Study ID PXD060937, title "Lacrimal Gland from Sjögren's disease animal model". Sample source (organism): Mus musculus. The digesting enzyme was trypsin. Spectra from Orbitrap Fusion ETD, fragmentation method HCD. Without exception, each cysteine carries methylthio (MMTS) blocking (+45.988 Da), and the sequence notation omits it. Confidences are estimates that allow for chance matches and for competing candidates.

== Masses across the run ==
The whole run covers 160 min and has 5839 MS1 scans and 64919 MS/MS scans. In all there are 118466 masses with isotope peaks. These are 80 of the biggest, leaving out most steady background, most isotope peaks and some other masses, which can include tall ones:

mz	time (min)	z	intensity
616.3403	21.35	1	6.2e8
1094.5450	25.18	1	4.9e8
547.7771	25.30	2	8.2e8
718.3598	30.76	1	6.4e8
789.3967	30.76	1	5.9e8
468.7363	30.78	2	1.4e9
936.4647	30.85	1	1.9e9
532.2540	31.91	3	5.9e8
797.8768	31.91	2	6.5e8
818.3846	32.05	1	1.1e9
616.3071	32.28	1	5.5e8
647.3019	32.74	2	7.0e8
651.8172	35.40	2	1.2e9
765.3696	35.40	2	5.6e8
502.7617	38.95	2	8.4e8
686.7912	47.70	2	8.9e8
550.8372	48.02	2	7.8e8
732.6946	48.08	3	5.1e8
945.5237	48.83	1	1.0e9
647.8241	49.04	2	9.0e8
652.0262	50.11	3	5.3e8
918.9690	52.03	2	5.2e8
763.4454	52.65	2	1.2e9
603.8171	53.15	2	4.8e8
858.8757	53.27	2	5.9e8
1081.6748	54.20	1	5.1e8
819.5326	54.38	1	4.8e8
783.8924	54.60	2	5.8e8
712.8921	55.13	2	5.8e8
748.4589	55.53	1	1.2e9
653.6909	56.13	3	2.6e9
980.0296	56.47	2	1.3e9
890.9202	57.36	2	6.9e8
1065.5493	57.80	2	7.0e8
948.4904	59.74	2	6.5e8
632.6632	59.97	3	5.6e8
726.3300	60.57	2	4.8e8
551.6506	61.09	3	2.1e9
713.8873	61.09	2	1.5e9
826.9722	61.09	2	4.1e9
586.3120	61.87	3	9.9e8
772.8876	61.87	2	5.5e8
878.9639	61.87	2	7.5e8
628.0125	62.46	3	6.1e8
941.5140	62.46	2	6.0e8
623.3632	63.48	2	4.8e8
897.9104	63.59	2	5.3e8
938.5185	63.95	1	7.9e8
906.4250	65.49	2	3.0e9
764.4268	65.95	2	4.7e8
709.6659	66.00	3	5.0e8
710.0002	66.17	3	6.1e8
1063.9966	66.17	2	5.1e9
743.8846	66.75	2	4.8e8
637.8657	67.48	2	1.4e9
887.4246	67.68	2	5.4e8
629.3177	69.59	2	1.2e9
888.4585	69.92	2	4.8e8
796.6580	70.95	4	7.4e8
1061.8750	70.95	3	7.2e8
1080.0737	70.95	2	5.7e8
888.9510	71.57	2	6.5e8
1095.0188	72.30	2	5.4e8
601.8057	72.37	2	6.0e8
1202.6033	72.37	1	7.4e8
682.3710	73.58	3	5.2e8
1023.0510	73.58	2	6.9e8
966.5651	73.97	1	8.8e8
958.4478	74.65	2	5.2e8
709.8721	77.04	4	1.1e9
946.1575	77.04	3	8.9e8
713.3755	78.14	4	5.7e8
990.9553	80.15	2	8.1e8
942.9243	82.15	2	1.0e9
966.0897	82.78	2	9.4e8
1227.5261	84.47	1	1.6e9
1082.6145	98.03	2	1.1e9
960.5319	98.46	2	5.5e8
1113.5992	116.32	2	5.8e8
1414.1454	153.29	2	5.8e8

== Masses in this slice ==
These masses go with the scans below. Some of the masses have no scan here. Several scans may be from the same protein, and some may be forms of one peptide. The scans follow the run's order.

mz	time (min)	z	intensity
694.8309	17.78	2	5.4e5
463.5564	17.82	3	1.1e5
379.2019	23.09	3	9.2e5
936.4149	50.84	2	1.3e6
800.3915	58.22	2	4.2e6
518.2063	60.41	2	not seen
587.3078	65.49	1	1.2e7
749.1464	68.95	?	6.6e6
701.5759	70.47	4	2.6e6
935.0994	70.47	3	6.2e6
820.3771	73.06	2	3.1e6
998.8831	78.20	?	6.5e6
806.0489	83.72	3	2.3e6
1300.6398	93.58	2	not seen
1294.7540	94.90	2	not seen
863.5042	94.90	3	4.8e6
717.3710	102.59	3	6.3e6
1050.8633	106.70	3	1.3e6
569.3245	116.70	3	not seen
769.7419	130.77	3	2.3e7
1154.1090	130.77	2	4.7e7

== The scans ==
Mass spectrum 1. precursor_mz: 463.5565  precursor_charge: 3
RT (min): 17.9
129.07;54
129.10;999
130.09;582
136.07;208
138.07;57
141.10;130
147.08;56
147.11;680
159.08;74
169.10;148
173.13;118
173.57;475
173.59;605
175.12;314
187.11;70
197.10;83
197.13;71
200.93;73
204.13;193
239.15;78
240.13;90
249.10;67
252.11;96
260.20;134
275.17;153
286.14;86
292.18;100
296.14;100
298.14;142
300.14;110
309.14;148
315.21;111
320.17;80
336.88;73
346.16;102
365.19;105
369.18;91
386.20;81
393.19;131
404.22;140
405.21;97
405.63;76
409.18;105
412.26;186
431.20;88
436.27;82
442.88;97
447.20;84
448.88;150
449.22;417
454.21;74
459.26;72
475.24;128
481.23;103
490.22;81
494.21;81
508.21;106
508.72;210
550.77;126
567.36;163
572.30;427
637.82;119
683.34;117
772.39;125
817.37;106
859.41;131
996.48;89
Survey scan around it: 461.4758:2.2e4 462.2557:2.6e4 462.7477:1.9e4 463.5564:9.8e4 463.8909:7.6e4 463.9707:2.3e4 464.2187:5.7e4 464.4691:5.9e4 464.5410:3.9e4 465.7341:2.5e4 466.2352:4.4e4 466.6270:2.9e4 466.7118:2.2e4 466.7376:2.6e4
Proposed sequence: PSAHHSAEPAEAGK
Certainty: confident
Other contenders: n/a
Protein: Isoform B of Methyl-CpG-binding protein 2 (Mecp2, Q9Z2D6-2) (or a close relative)
Fragment ions:
147.11,y_1
204.13,y_2
275.17,y_3
404.22,y_4
475.24,y_5
572.30,y_6
772.39,y_8
859.41,y_9
996.48,y_10
431.20,y_13+++
393.19,b_4
309.14,b_6++
817.37,b_8
409.18,b_8++
129.10,y_1-H2O
130.09,y_1-NH3
187.11,y_2-NH3
386.20,y_4-H2O
683.34,y_7-H2O
300.14,b_6-H2O++
296.14,internal SAH
298.14,internal AEP
346.16,internal AHH
369.18,internal AEPA

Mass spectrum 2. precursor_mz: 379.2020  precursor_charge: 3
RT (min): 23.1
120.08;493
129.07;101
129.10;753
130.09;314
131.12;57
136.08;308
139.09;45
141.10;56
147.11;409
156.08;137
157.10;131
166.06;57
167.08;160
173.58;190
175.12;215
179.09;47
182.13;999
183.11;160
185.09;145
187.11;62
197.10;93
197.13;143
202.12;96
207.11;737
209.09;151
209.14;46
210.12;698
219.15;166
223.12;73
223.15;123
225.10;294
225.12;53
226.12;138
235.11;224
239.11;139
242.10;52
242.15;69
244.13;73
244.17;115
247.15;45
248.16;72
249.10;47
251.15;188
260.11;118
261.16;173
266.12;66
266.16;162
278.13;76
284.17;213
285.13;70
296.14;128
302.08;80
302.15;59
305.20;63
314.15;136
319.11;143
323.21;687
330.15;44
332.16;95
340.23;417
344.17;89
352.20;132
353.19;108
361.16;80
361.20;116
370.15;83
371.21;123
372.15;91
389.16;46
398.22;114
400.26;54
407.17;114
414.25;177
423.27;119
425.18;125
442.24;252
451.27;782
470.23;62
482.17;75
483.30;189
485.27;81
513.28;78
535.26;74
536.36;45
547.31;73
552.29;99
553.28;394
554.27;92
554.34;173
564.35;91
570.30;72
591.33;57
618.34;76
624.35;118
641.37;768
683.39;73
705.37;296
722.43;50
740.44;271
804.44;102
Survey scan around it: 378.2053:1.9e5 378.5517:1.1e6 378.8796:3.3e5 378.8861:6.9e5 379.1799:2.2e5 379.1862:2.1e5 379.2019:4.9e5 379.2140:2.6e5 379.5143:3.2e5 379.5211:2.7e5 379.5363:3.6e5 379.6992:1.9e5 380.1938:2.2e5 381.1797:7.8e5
Proposed sequence: PSFVSAM[Oxidation]RPK
Certainty: fairly confident
Other contenders: n/a
Protein: Carboxylesterase 1D (Ces1d, Q8VCT4)
Fragment ions:
147.11,y_1
244.17,y_2
400.26,y_3
618.34,y_5
705.37,y_6
353.19,y_6++
804.44,y_7
185.09,b_2
332.16,b_3
129.10,y_1-H2O
130.09,y_1-NH3
483.30,y_4-CH4SO
554.34,y_5-CH4SO
641.37,y_6-CH4SO
740.44,y_7-CH4SO
167.08,b_2-H2O
314.15,b_3-H2O
157.10,a_2
120.08,immonium F

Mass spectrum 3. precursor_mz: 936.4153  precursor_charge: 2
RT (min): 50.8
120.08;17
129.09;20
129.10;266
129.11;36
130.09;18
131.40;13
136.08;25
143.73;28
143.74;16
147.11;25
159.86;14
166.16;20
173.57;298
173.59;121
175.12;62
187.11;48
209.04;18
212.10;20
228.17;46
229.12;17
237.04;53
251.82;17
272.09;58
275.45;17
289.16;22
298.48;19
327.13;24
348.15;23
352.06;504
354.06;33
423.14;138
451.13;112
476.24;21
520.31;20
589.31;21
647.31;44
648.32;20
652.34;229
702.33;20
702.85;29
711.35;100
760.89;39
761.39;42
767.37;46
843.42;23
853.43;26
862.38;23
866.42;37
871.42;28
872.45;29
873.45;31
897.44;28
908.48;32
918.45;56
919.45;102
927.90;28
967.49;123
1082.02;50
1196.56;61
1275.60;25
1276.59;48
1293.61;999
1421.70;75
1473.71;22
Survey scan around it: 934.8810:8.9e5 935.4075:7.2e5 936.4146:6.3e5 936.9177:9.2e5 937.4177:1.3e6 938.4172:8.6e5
Proposed sequence: SCDVKPNDTVDSLYNR
Certainty: confident
Other contenders: n/a
Protein: Mitochondrial 10-formyltetrahydrofolate dehydrogenase (Aldh1l2, Q8K009)
Fragment ions:
175.12,y_1
289.16,y_2
652.34,y_5
767.37,y_6
967.49,y_8
1196.56,y_10
1293.61,y_11
647.31,y_11++
1421.70,y_12
711.35,y_12++
760.89,y_13++
237.04,b_2
352.06,b_3
451.13,b_4
1275.60,y_11-H2O
1276.59,y_11-NH3
702.85,y_12-NH3++
209.04,a_2
423.14,a_4
927.90,p-NH3++
212.10,internal PN
228.17,internal VK
327.13,internal PND
129.11,immonium R
136.08,immonium Y
761.39,y_13++ isotope

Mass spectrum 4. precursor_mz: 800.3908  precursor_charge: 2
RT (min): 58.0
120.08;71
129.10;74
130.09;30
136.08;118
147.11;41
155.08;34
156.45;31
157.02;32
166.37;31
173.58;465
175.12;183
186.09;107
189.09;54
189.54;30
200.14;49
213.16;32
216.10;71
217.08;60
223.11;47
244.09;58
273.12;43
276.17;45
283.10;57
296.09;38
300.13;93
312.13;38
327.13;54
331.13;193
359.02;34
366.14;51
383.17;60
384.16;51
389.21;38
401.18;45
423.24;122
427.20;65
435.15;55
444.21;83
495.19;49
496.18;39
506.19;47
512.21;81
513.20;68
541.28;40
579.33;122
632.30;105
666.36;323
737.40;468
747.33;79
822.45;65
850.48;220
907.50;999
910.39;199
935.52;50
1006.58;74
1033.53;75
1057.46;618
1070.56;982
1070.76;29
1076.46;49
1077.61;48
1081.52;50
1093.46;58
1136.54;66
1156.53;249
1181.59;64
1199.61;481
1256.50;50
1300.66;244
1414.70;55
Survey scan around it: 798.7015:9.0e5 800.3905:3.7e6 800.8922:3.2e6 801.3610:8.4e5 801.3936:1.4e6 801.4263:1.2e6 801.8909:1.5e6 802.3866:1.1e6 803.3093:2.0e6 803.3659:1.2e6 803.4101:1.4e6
Proposed sequence: ANNTEYGLASGVFTR
Certainty: confident
Other contenders: n/a
Protein: Mitochondrial 10-formyltetrahydrofolate dehydrogenase (Aldh1l2, Q8K009)
Fragment ions:
175.12,y_1
276.17,y_2
423.24,y_3
579.33,y_5
666.36,y_6
737.40,y_7
850.48,y_8
907.50,y_9
1070.56,y_10
1199.61,y_11
1300.66,y_12
1414.70,y_13
186.09,b_2
300.13,b_3
401.18,b_4
1181.59,y_11-H2O
283.10,b_3-NH3
383.17,b_4-H2O
512.21,b_5-H2O
216.10,internal NT
120.08,immonium F
136.08,immonium Y

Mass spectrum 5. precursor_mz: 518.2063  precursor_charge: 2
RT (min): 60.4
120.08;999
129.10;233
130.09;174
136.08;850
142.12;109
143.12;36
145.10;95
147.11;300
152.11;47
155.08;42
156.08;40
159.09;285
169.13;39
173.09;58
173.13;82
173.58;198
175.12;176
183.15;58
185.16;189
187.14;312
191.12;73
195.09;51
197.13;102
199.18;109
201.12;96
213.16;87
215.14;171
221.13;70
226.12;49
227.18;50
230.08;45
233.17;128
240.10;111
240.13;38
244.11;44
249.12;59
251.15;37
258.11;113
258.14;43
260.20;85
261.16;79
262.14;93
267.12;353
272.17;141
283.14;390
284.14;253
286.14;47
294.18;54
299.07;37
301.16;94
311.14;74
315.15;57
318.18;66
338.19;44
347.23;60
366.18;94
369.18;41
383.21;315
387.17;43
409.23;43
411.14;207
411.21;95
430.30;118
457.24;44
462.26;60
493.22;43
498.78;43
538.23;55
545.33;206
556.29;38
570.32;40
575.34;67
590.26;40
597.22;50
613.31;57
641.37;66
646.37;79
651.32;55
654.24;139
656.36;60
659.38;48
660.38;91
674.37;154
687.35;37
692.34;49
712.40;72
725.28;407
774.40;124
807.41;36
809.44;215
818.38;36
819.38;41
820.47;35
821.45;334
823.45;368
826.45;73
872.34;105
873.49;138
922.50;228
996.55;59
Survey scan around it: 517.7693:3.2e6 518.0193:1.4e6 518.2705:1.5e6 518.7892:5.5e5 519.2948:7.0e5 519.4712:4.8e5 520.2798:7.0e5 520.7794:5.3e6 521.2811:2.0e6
Proposed sequence: YFAGWCDK
Certainty: confident
Other contenders: n/a
Protein: Mitochondrial 10-formyltetrahydrofolate dehydrogenase (Aldh1l2, Q8K009) (or a close relative)
Fragment ions:
147.11,y_1
262.14,y_2
411.14,y_3
597.22,y_4
654.24,y_5
725.28,y_6
872.34,y_7
311.14,b_2
129.10,y_1-H2O
130.09,y_1-NH3
283.14,a_2
315.15,internal AGW
120.08,immonium F
136.08,immonium Y
159.09,immonium W

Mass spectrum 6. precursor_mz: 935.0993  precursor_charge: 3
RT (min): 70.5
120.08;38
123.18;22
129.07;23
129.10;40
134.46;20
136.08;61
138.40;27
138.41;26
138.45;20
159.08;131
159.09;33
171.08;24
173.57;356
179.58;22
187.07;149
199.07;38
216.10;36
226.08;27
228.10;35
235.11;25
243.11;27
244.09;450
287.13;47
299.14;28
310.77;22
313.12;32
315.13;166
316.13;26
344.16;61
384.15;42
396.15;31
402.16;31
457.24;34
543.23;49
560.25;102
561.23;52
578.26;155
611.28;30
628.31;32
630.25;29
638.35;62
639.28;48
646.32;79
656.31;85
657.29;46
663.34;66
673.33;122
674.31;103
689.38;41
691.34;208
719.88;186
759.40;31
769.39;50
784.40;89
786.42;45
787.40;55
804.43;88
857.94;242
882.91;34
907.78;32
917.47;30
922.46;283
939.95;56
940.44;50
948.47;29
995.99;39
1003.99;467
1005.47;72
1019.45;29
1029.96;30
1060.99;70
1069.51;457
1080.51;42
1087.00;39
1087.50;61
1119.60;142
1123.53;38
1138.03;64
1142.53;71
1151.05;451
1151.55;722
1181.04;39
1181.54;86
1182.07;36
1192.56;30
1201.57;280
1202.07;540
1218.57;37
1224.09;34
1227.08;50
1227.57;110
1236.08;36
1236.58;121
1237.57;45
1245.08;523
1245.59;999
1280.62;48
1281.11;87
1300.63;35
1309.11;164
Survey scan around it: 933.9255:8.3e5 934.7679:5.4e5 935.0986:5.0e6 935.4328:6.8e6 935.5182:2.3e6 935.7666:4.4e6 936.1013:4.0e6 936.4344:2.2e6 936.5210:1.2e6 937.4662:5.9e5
Proposed sequence: DAGASTYMYEFEYRPSFVSAMRPK
Certainty: confident
Other contenders: n/a
Protein: Carboxylesterase 1D (Ces1d, Q8VCT4)
Fragment ions:
689.38,y_6
1119.60,y_10
638.35,y_11++
719.88,y_12++
784.40,y_13++
857.94,y_14++
922.46,y_15++
1003.99,y_16++
1069.51,y_17++
1151.05,y_18++
1201.57,y_19++
1245.08,y_20++
1309.11,y_22++
187.07,b_2
244.09,b_3
315.13,b_4
402.16,b_5
129.10,y_1-H2O
1060.99,y_17-NH3++
1142.53,y_18-NH3++
1192.56,y_19-H2O++
1236.08,y_20-H2O++
226.08,b_3-H2O
384.15,b_5-H2O
159.08,a_2
216.10,a_3
287.13,a_4
129.07,internal AG
235.11,internal SF
120.08,immonium F
136.08,immonium Y
1151.55,y_18++ isotope
1202.07,y_19++ isotope
1245.59,y_20++ isotope

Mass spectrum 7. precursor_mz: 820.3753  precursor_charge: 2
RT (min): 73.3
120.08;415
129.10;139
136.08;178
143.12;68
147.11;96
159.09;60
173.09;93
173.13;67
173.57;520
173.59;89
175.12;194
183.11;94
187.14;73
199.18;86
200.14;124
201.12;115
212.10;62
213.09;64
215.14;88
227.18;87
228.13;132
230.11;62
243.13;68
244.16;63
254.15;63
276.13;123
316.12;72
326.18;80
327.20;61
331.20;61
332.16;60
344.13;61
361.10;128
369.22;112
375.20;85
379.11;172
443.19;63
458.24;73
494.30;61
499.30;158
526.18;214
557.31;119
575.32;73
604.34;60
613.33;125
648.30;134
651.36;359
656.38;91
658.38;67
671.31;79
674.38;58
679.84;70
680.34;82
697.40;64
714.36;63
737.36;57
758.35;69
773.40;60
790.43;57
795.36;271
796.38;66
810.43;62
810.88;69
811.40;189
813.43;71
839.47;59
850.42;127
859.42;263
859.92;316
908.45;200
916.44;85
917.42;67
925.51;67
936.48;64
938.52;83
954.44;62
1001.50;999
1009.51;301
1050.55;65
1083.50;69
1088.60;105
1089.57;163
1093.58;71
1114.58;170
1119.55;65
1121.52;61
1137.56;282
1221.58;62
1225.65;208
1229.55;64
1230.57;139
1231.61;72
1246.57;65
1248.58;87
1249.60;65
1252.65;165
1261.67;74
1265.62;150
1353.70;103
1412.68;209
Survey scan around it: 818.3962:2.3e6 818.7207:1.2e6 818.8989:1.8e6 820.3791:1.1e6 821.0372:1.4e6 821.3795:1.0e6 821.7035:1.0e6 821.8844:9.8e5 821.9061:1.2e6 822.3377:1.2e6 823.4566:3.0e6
Proposed sequence: CTQFIPMDVIDSPK
Certainty: confident
Other contenders: n/a
Protein: Mitochondrial 10-formyltetrahydrofolate dehydrogenase (Aldh1l2, Q8K009)
Fragment ions:
147.11,y_1
244.16,y_2
331.20,y_3
658.38,y_6
773.40,y_7
1001.50,y_9
1114.58,y_10
1261.67,y_11
379.11,b_3
526.18,b_4
129.10,y_1-H2O
737.36,y_13-NH3++
361.10,b_3-H2O
344.13,internal PMD
443.19,internal PMDV
671.31,internal PMDVID
120.08,immonium F

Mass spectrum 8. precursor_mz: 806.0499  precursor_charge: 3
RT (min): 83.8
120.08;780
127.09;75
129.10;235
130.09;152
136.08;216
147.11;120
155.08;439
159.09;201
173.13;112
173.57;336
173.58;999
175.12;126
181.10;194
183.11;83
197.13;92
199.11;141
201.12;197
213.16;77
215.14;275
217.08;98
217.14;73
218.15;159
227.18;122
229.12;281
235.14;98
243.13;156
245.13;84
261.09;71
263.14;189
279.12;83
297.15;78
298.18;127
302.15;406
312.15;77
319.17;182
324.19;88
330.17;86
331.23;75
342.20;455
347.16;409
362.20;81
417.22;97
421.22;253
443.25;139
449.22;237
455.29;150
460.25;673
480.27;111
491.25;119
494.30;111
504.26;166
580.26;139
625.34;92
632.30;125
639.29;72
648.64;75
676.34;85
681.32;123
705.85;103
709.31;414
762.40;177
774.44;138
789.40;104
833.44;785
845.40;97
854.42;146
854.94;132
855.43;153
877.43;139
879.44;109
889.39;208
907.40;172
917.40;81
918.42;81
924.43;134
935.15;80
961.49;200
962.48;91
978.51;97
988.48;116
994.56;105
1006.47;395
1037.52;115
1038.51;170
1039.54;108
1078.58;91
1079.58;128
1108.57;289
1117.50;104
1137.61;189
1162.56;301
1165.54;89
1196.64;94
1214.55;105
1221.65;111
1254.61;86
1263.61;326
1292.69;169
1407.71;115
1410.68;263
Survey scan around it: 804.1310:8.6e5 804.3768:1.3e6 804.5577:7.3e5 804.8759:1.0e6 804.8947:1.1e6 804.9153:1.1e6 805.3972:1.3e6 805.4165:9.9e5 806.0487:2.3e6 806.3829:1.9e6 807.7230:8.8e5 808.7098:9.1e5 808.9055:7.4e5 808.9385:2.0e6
Proposed sequence: PGFFMEPTVFTGVEDHMYLAK
Certainty: confident
Other contenders: n/a
Protein: Mitochondrial 10-formyltetrahydrofolate dehydrogenase (Aldh1l2, Q8K009)
Fragment ions:
147.11,y_1
218.15,y_2
331.23,y_3
494.30,y_4
625.34,y_5
762.40,y_6
877.43,y_7
1162.56,y_10
1263.61,y_11
632.30,y_11++
705.85,y_12++
854.42,y_15++
155.08,b_2
302.15,b_3
449.22,b_4
580.26,b_5
709.31,b_6
907.40,b_8
1006.47,b_9
1410.68,b_13
129.10,y_1-H2O
130.09,y_1-NH3
201.12,y_2-NH3
889.39,b_8-H2O
127.09,a_2
421.22,a_4
298.18,internal PTV
120.08,immonium F
136.08,immonium Y

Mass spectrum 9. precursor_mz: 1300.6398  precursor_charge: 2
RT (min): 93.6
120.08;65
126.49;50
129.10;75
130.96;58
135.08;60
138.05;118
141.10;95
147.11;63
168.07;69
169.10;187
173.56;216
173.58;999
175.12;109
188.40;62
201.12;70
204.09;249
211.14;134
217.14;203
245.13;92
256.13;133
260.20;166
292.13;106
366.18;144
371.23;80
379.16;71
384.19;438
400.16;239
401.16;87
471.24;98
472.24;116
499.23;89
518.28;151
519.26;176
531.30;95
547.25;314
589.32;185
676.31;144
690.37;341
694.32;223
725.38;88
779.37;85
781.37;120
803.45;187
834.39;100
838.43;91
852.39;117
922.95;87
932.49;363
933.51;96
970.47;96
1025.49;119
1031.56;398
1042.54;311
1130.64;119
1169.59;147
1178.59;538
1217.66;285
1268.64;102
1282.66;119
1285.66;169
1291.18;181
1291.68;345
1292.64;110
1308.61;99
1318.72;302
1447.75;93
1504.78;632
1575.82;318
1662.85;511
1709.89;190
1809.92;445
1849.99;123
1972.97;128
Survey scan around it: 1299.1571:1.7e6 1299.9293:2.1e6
Proposed sequence: MIPASQYFSAGETSVVELTAEELK
Certainty: confident
Other contenders: n/a
Protein: Mitochondrial 10-formyltetrahydrofolate dehydrogenase (Aldh1l2, Q8K009)
Fragment ions:
147.11,y_1
260.20,y_2
518.28,y_4
589.32,y_5
690.37,y_6
803.45,y_7
932.49,y_8
1031.56,y_9
1130.64,y_10
1217.66,y_11
1318.72,y_12
1447.75,y_13
1504.78,y_14
1575.82,y_15
1662.85,y_16
1809.92,y_17
1972.97,y_18
1178.59,y_22++
245.13,b_2
1025.49,b_9
129.10,y_1-H2O
371.23,y_3-H2O
1169.59,y_22-H2O++
217.14,a_2
141.10,internal PA-CO
169.10,internal PA
211.14,internal IP
256.13,internal PAS
379.16,internal SQY
384.19,internal PASQ
547.25,internal PASQY
694.32,internal PASQYF
120.08,immonium F

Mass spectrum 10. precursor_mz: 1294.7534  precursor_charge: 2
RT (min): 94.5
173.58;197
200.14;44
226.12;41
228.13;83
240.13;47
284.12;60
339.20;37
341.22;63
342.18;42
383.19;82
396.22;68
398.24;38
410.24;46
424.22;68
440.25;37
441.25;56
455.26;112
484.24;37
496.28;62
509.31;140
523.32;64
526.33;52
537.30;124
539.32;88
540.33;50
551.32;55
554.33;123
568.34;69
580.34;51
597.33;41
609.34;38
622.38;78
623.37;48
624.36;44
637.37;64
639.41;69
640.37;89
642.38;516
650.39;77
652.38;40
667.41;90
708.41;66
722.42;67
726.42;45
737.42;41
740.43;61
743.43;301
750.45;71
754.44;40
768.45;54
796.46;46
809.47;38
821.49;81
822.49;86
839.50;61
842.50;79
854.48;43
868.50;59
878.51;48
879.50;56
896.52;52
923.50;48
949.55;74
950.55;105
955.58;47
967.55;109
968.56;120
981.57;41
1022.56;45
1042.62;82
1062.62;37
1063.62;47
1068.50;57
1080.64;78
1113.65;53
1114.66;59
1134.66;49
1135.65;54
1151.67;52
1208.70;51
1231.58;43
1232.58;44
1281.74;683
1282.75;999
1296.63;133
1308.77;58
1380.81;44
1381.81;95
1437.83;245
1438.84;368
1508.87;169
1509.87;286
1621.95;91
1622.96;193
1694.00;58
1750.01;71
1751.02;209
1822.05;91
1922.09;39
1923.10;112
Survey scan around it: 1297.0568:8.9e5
Proposed sequence: VGGINLLTAGALAGVPAASLVTPADVIK
Certainty: confident
Other contenders: n/a
Protein: Electrogenic aspartate/glutamate antiporter SLC25A12, mitochondrial (Slc25a12, Q8BH59)
Fragment ions:
642.38,y_6
743.43,y_7
842.50,y_8
955.58,y_9
1042.62,y_10
1113.65,y_11
1281.74,y_13
1380.81,y_14
1437.83,y_15
1508.87,y_16
1621.95,y_17
1750.01,y_19
1922.09,y_21
441.25,b_5
554.33,b_6
667.41,b_7
768.45,b_8
839.50,b_9
896.52,b_10
967.55,b_11
1080.64,b_12
1151.67,b_13
1208.70,b_14
624.36,y_6-H2O
424.22,b_5-NH3
537.30,b_6-NH3
650.39,b_7-NH3
750.45,b_8-H2O
821.49,b_9-H2O
878.51,b_10-H2O
879.50,b_10-NH3
949.55,b_11-H2O
1062.62,b_12-H2O
1063.62,b_12-NH3
1134.66,b_13-NH3
526.33,a_6
200.14,internal IN-CO
228.13,internal IN
240.13,internal PAA
284.12,internal PAD
339.20,internal VPAA
341.22,internal INL
342.18,internal GGIN
383.19,internal PADV
398.24,internal GINL
440.25,internal PAASL
496.28,internal PADVI
539.32,internal PAASLV
968.56,b_11 isotope
1114.66,y_11 isotope
1282.75,y_13 isotope
1438.84,y_15 isotope
1509.87,y_16 isotope

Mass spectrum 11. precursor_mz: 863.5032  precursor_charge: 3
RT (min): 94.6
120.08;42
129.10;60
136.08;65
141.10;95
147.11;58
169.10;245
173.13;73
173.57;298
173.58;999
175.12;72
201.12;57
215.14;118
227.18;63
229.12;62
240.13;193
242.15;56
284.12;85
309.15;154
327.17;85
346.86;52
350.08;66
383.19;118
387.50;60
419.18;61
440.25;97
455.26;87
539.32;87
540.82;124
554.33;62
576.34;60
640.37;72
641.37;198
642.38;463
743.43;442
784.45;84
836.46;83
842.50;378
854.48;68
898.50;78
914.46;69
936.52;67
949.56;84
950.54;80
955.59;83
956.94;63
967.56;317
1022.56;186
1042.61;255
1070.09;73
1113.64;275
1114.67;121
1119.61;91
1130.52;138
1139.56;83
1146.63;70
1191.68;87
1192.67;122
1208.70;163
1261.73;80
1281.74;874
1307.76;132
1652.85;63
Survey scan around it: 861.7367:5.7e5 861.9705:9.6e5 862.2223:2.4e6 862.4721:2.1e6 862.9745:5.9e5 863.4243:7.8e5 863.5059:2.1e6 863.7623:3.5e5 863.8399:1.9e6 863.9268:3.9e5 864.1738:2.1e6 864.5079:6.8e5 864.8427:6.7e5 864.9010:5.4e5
The same neutral mass as scan 10, at another charge and at about the same time. The peaks in common include that scan's b_14, y_6, y_7, y_8, y_9, y_10, y_11 and y_13.
Proposed sequence: VGGINLLTAGALAGVPAASLVTPADVIK
Certainty: fairly confident
Other contenders: n/a
Protein: Electrogenic aspartate/glutamate antiporter SLC25A12, mitochondrial (Slc25a12, Q8BH59)
Fragment ions:
147.11,y_1
642.38,y_6
743.43,y_7
842.50,y_8
955.59,y_9
1042.61,y_10
1113.64,y_11
1281.74,y_13
641.37,y_13++
554.33,b_6
967.56,b_11
1208.70,b_14
1307.76,b_15
949.56,b_11-H2O
1191.68,b_14-NH3
129.10,a_2
141.10,internal PA-CO
169.10,internal PA
173.13,internal SL-CO
201.12,internal SL
215.14,internal LT
227.18,internal LL
240.13,internal PAA
242.15,internal GAL
284.12,internal PAD
327.17,internal PAAS
383.19,internal PADV
440.25,internal PAASL
539.32,internal PAASLV
1192.67,b_14-NH3 isotope

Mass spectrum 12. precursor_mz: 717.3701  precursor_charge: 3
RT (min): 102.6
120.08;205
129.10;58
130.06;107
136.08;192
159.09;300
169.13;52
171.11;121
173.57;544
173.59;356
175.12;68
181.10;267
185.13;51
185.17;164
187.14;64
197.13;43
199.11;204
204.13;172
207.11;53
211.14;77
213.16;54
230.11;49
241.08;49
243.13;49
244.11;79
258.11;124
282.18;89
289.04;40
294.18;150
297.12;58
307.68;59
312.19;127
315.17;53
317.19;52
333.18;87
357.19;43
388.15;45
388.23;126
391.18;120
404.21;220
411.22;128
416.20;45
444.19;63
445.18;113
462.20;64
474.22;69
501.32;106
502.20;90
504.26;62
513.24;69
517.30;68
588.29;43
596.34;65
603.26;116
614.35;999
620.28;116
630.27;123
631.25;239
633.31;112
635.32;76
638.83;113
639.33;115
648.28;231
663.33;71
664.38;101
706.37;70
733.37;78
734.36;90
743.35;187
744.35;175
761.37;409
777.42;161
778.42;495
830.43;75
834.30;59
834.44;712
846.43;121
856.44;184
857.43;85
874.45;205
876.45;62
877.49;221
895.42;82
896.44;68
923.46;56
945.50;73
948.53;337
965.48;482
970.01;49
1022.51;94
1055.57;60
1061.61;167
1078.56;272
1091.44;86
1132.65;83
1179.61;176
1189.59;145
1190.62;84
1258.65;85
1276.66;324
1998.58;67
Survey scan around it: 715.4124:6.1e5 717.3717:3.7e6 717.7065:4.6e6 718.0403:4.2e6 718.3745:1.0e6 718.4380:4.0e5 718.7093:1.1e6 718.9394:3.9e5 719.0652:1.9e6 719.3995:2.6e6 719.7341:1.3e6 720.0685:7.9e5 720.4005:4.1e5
Proposed sequence: QEFGWIIPTLMGYPLAEGK
Certainty: confident
Other contenders: n/a
Protein: Carboxylesterase 1D (Ces1d, Q8VCT4)
Fragment ions:
204.13,y_2
333.18,y_3
404.21,y_4
517.30,y_5
614.35,y_6
307.68,y_6++
777.42,y_7
834.44,y_8
965.48,y_9
1078.56,y_10
1179.61,y_11
1276.66,y_12
638.83,y_12++
258.11,b_2
462.20,b_4
648.28,b_5
761.37,b_6
874.45,b_7
129.10,y_1-H2O
315.17,y_3-H2O
596.34,y_6-H2O
1258.65,y_12-H2O
241.08,b_2-NH3
388.15,b_3-NH3
444.19,b_4-H2O
445.18,b_4-NH3
630.27,b_5-H2O
631.25,b_5-NH3
743.35,b_6-H2O
856.44,b_7-H2O
857.43,b_7-NH3
230.11,a_2
620.28,a_5
733.37,a_6
171.11,internal PT-CO
181.10,internal PT-H2O
185.13,internal LA
199.11,internal PT
211.14,internal IP
244.11,internal GW
282.18,internal PLA
294.18,internal IPT-H2O
312.19,internal IPT
357.19,internal GWI
391.18,internal FGW
411.22,internal PLAE
504.26,internal FGWI
120.08,immonium F
136.08,immonium Y
159.09,immonium W
639.33,y_12++ isotope

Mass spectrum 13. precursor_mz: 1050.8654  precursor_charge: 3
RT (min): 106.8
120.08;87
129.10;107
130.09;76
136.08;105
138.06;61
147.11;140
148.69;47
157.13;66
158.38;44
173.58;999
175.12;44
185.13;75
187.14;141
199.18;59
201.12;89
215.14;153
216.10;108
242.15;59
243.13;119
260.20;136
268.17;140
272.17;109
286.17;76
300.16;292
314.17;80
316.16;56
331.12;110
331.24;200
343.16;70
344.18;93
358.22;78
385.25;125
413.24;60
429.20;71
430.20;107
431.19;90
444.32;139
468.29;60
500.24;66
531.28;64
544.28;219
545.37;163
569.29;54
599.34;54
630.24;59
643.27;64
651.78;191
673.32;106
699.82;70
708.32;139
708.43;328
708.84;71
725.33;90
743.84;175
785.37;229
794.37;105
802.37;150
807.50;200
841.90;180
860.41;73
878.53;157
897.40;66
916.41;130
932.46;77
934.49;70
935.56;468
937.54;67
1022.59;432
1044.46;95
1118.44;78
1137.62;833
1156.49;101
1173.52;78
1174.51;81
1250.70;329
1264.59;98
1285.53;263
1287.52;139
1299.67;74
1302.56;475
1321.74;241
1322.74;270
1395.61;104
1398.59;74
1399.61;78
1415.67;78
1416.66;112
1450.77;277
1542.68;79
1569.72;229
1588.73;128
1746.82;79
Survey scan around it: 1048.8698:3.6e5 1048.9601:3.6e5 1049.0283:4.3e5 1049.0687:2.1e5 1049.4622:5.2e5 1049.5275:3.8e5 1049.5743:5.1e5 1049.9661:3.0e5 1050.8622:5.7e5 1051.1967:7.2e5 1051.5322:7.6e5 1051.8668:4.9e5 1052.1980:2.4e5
Proposed sequence: LADLMEENQEELATIEALDSGAVYTLALK
Certainty: confident
Other contenders: n/a
Protein: Mitochondrial 10-formyltetrahydrofolate dehydrogenase (Aldh1l2, Q8K009)
Fragment ions:
147.11,y_1
260.20,y_2
331.24,y_3
444.32,y_4
545.37,y_5
708.43,y_6
807.50,y_7
878.53,y_8
935.56,y_9
468.29,y_9++
1022.59,y_10
1137.62,y_11
1250.70,y_12
1321.74,y_13
1450.77,y_14
185.13,b_2
300.16,b_3
413.24,b_4
544.28,b_5
673.32,b_6
802.37,b_7
916.41,b_8
1044.46,b_9
1173.52,b_10
1302.56,b_11
129.10,y_1-H2O
130.09,y_1-NH3
1156.49,b_10-NH3
1285.53,b_11-NH3
1569.72,b_14-H2O
157.13,a_2
385.25,a_4
187.14,internal TI-CO
215.14,internal TI
216.10,internal SGA
243.13,internal EL
268.17,internal LAT-H2O
286.17,internal LAT
314.17,internal ELA
331.12,internal DSGA
344.18,internal TIE
429.20,internal EALD
431.19,internal ADLM
500.24,internal QEEL
136.08,immonium Y
1174.51,b_10 isotope
1322.74,y_13 isotope

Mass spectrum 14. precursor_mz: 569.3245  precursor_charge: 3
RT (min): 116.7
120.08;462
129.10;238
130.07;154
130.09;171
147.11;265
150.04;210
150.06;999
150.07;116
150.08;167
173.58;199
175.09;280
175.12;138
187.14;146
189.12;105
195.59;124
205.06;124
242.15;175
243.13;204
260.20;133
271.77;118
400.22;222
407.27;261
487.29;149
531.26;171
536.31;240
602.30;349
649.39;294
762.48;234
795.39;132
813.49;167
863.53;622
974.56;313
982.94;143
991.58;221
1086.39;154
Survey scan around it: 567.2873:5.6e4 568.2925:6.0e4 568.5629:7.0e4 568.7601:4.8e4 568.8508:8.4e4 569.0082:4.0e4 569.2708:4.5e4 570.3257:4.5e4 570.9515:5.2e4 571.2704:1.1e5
Proposed sequence: MASAVAAIQTLLEFLK
Certainty: confident
Other contenders: n/a
Protein: Translation initiation factor eIF2B subunit alpha (Eif2b1, Q99LC8)
Fragment ions:
147.11,y_1
260.20,y_2
407.27,y_3
536.31,y_4
649.39,y_5
762.48,y_6
863.53,y_7
991.58,y_8
531.26,b_6
602.30,b_7
129.10,y_1-H2O
130.09,y_1-NH3
974.56,y_8-NH3
487.29,y_8-H2O++
175.09,a_2
242.15,internal IQ
243.13,internal LE
120.08,immonium F

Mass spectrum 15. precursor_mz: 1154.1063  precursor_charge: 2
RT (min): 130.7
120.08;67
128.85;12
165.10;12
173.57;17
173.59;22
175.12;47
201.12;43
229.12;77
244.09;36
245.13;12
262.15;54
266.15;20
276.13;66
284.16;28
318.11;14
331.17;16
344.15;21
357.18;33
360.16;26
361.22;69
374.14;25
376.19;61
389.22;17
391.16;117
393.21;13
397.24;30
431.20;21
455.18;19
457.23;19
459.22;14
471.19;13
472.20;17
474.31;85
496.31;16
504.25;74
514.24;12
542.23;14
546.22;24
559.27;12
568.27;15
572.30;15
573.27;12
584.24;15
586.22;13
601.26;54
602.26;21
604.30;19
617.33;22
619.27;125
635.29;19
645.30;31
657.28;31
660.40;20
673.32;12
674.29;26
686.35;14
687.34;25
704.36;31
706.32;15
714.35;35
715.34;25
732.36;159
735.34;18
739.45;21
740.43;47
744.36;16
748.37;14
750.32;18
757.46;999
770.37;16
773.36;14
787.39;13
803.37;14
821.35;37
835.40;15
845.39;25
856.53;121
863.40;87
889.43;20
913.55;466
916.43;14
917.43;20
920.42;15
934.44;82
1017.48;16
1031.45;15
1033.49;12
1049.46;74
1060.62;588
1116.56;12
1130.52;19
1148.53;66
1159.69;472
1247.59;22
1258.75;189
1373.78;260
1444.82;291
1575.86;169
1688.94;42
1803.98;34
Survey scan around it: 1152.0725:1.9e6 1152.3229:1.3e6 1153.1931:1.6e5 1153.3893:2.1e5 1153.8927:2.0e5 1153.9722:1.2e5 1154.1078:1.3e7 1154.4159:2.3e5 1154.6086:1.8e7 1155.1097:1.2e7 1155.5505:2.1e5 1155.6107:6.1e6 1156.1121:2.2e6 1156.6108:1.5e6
Proposed sequence: DLFQDLMADVVFGVPSVIVSR
Certainty: confident
Other contenders: n/a
Protein: Carboxylesterase 1D (Ces1d, Q8VCT4)
Fragment ions:
175.12,y_1
262.15,y_2
361.22,y_3
474.31,y_4
660.40,y_6
757.46,y_7
856.53,y_8
913.55,y_9
1060.62,y_10
1159.69,y_11
1258.75,y_12
1373.78,y_13
1444.82,y_14
1575.86,y_15
1688.94,y_16
1803.98,y_17
229.12,b_2
376.19,b_3
504.25,b_4
619.27,b_5
732.36,b_6
863.40,b_7
934.44,b_8
1049.46,b_9
1148.53,b_10
1247.59,b_11
245.13,y_2-NH3
739.45,y_7-H2O
740.43,y_7-NH3
601.26,b_5-H2O
714.35,b_6-H2O
715.34,b_6-NH3
845.39,b_7-H2O
916.43,b_8-H2O
1031.45,b_9-H2O
1130.52,b_10-H2O
201.12,a_2
704.36,a_6
835.40,a_7
244.09,internal QD
266.15,internal VPS-H2O
276.13,internal FQ
284.16,internal VPS
318.11,internal MAD
357.18,internal QDL
360.16,internal DLM
389.22,internal LFQ
391.16,internal FQD
397.24,internal PSVI
431.20,internal DLMA
496.31,internal PSVIV
120.08,immonium F

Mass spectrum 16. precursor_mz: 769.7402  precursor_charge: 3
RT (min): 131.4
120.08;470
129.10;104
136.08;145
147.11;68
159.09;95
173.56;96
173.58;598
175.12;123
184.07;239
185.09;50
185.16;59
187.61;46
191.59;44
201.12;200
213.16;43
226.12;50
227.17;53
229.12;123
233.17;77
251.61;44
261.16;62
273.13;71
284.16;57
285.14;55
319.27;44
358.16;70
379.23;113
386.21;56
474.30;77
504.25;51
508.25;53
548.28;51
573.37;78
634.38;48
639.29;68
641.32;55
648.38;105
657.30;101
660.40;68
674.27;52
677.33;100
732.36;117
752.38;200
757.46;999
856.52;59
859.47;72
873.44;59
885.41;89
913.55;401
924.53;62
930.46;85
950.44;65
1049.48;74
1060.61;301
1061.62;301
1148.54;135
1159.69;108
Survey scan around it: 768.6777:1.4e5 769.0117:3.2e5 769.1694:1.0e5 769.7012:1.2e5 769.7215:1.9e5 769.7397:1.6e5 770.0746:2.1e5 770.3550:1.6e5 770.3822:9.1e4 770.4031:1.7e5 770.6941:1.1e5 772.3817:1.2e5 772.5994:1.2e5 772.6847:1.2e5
The same neutral mass as scan 15, at another charge. Shared peaks include scan 15's y_1, y_4, y_6, y_7, y_8, y_9, y_10 and y_11.
Proposed sequence: DLFQDLMADVVFGVPSVIVSR
Certainty: confident
Other contenders: n/a
Protein: Carboxylesterase 1D (Ces1d, Q8VCT4)
Fragment ions:
175.12,y_1
474.30,y_4
573.37,y_5
660.40,y_6
757.46,y_7
379.23,y_7++
856.52,y_8
913.55,y_9
1060.61,y_10
1159.69,y_11
229.12,b_2
504.25,b_4
732.36,b_6
1148.54,b_10
201.12,a_2
185.09,internal PS
233.17,internal LF-CO
261.16,internal LF
284.16,internal VPS
120.08,immonium F
1061.62,y_10 isotope

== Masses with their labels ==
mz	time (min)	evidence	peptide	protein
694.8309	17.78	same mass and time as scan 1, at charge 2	PSAHHSAEPAEAGK	Mecp2 (or a close relative)
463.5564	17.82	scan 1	PSAHHSAEPAEAGK	Mecp2 (or a close relative)
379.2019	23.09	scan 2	PSFVSAM[Oxidation]RPK	Ces1d
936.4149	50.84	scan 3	SCDVKPNDTVDSLYNR	Aldh1l2
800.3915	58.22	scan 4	ANNTEYGLASGVFTR	Aldh1l2
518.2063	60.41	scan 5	YFAGWCDK	Aldh1l2 (or a close relative)
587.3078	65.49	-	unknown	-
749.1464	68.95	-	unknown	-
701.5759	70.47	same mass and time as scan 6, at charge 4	DAGASTYMYEFEYRPSFVSAMRPK	Ces1d
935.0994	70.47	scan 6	DAGASTYMYEFEYRPSFVSAMRPK	Ces1d
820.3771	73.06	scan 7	CTQFIPMDVIDSPK	Aldh1l2
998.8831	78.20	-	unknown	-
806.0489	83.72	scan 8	PGFFMEPTVFTGVEDHMYLAK	Aldh1l2
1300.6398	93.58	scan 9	MIPASQYFSAGETSVVELTAEELK	Aldh1l2
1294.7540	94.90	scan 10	VGGINLLTAGALAGVPAASLVTPADVIK	Slc25a12
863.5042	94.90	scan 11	VGGINLLTAGALAGVPAASLVTPADVIK	Slc25a12
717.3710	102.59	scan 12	QEFGWIIPTLMGYPLAEGK	Ces1d
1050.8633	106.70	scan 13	LADLMEENQEELATIEALDSGAVYTLALK	Aldh1l2
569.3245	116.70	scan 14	MASAVAAIQTLLEFLK	Eif2b1
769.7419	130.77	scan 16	DLFQDLMADVVFGVPSVIVSR	Ces1d
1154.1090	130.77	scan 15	DLFQDLMADVVFGVPSVIVSR	Ces1d

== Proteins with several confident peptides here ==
- Scans 2, 6, 12, 15 and 16: 4 peptides of Carboxylesterase 1D (Ces1d, Q8VCT4). These scans cover residues 352-370, 413-433 and 437-460 of its 565 residues.
- Scans 3, 4, 5, 7, 8, 9 and 13: 7 peptides of Mitochondrial 10-formyltetrahydrofolate dehydrogenase (Aldh1l2, Q8K009). These scans cover residues 108-121, 173-188, 320-343, 513-541, 553-560, 803-823 and 848-862 of its 923 residues. 1 of the peptides could also come from a close relative.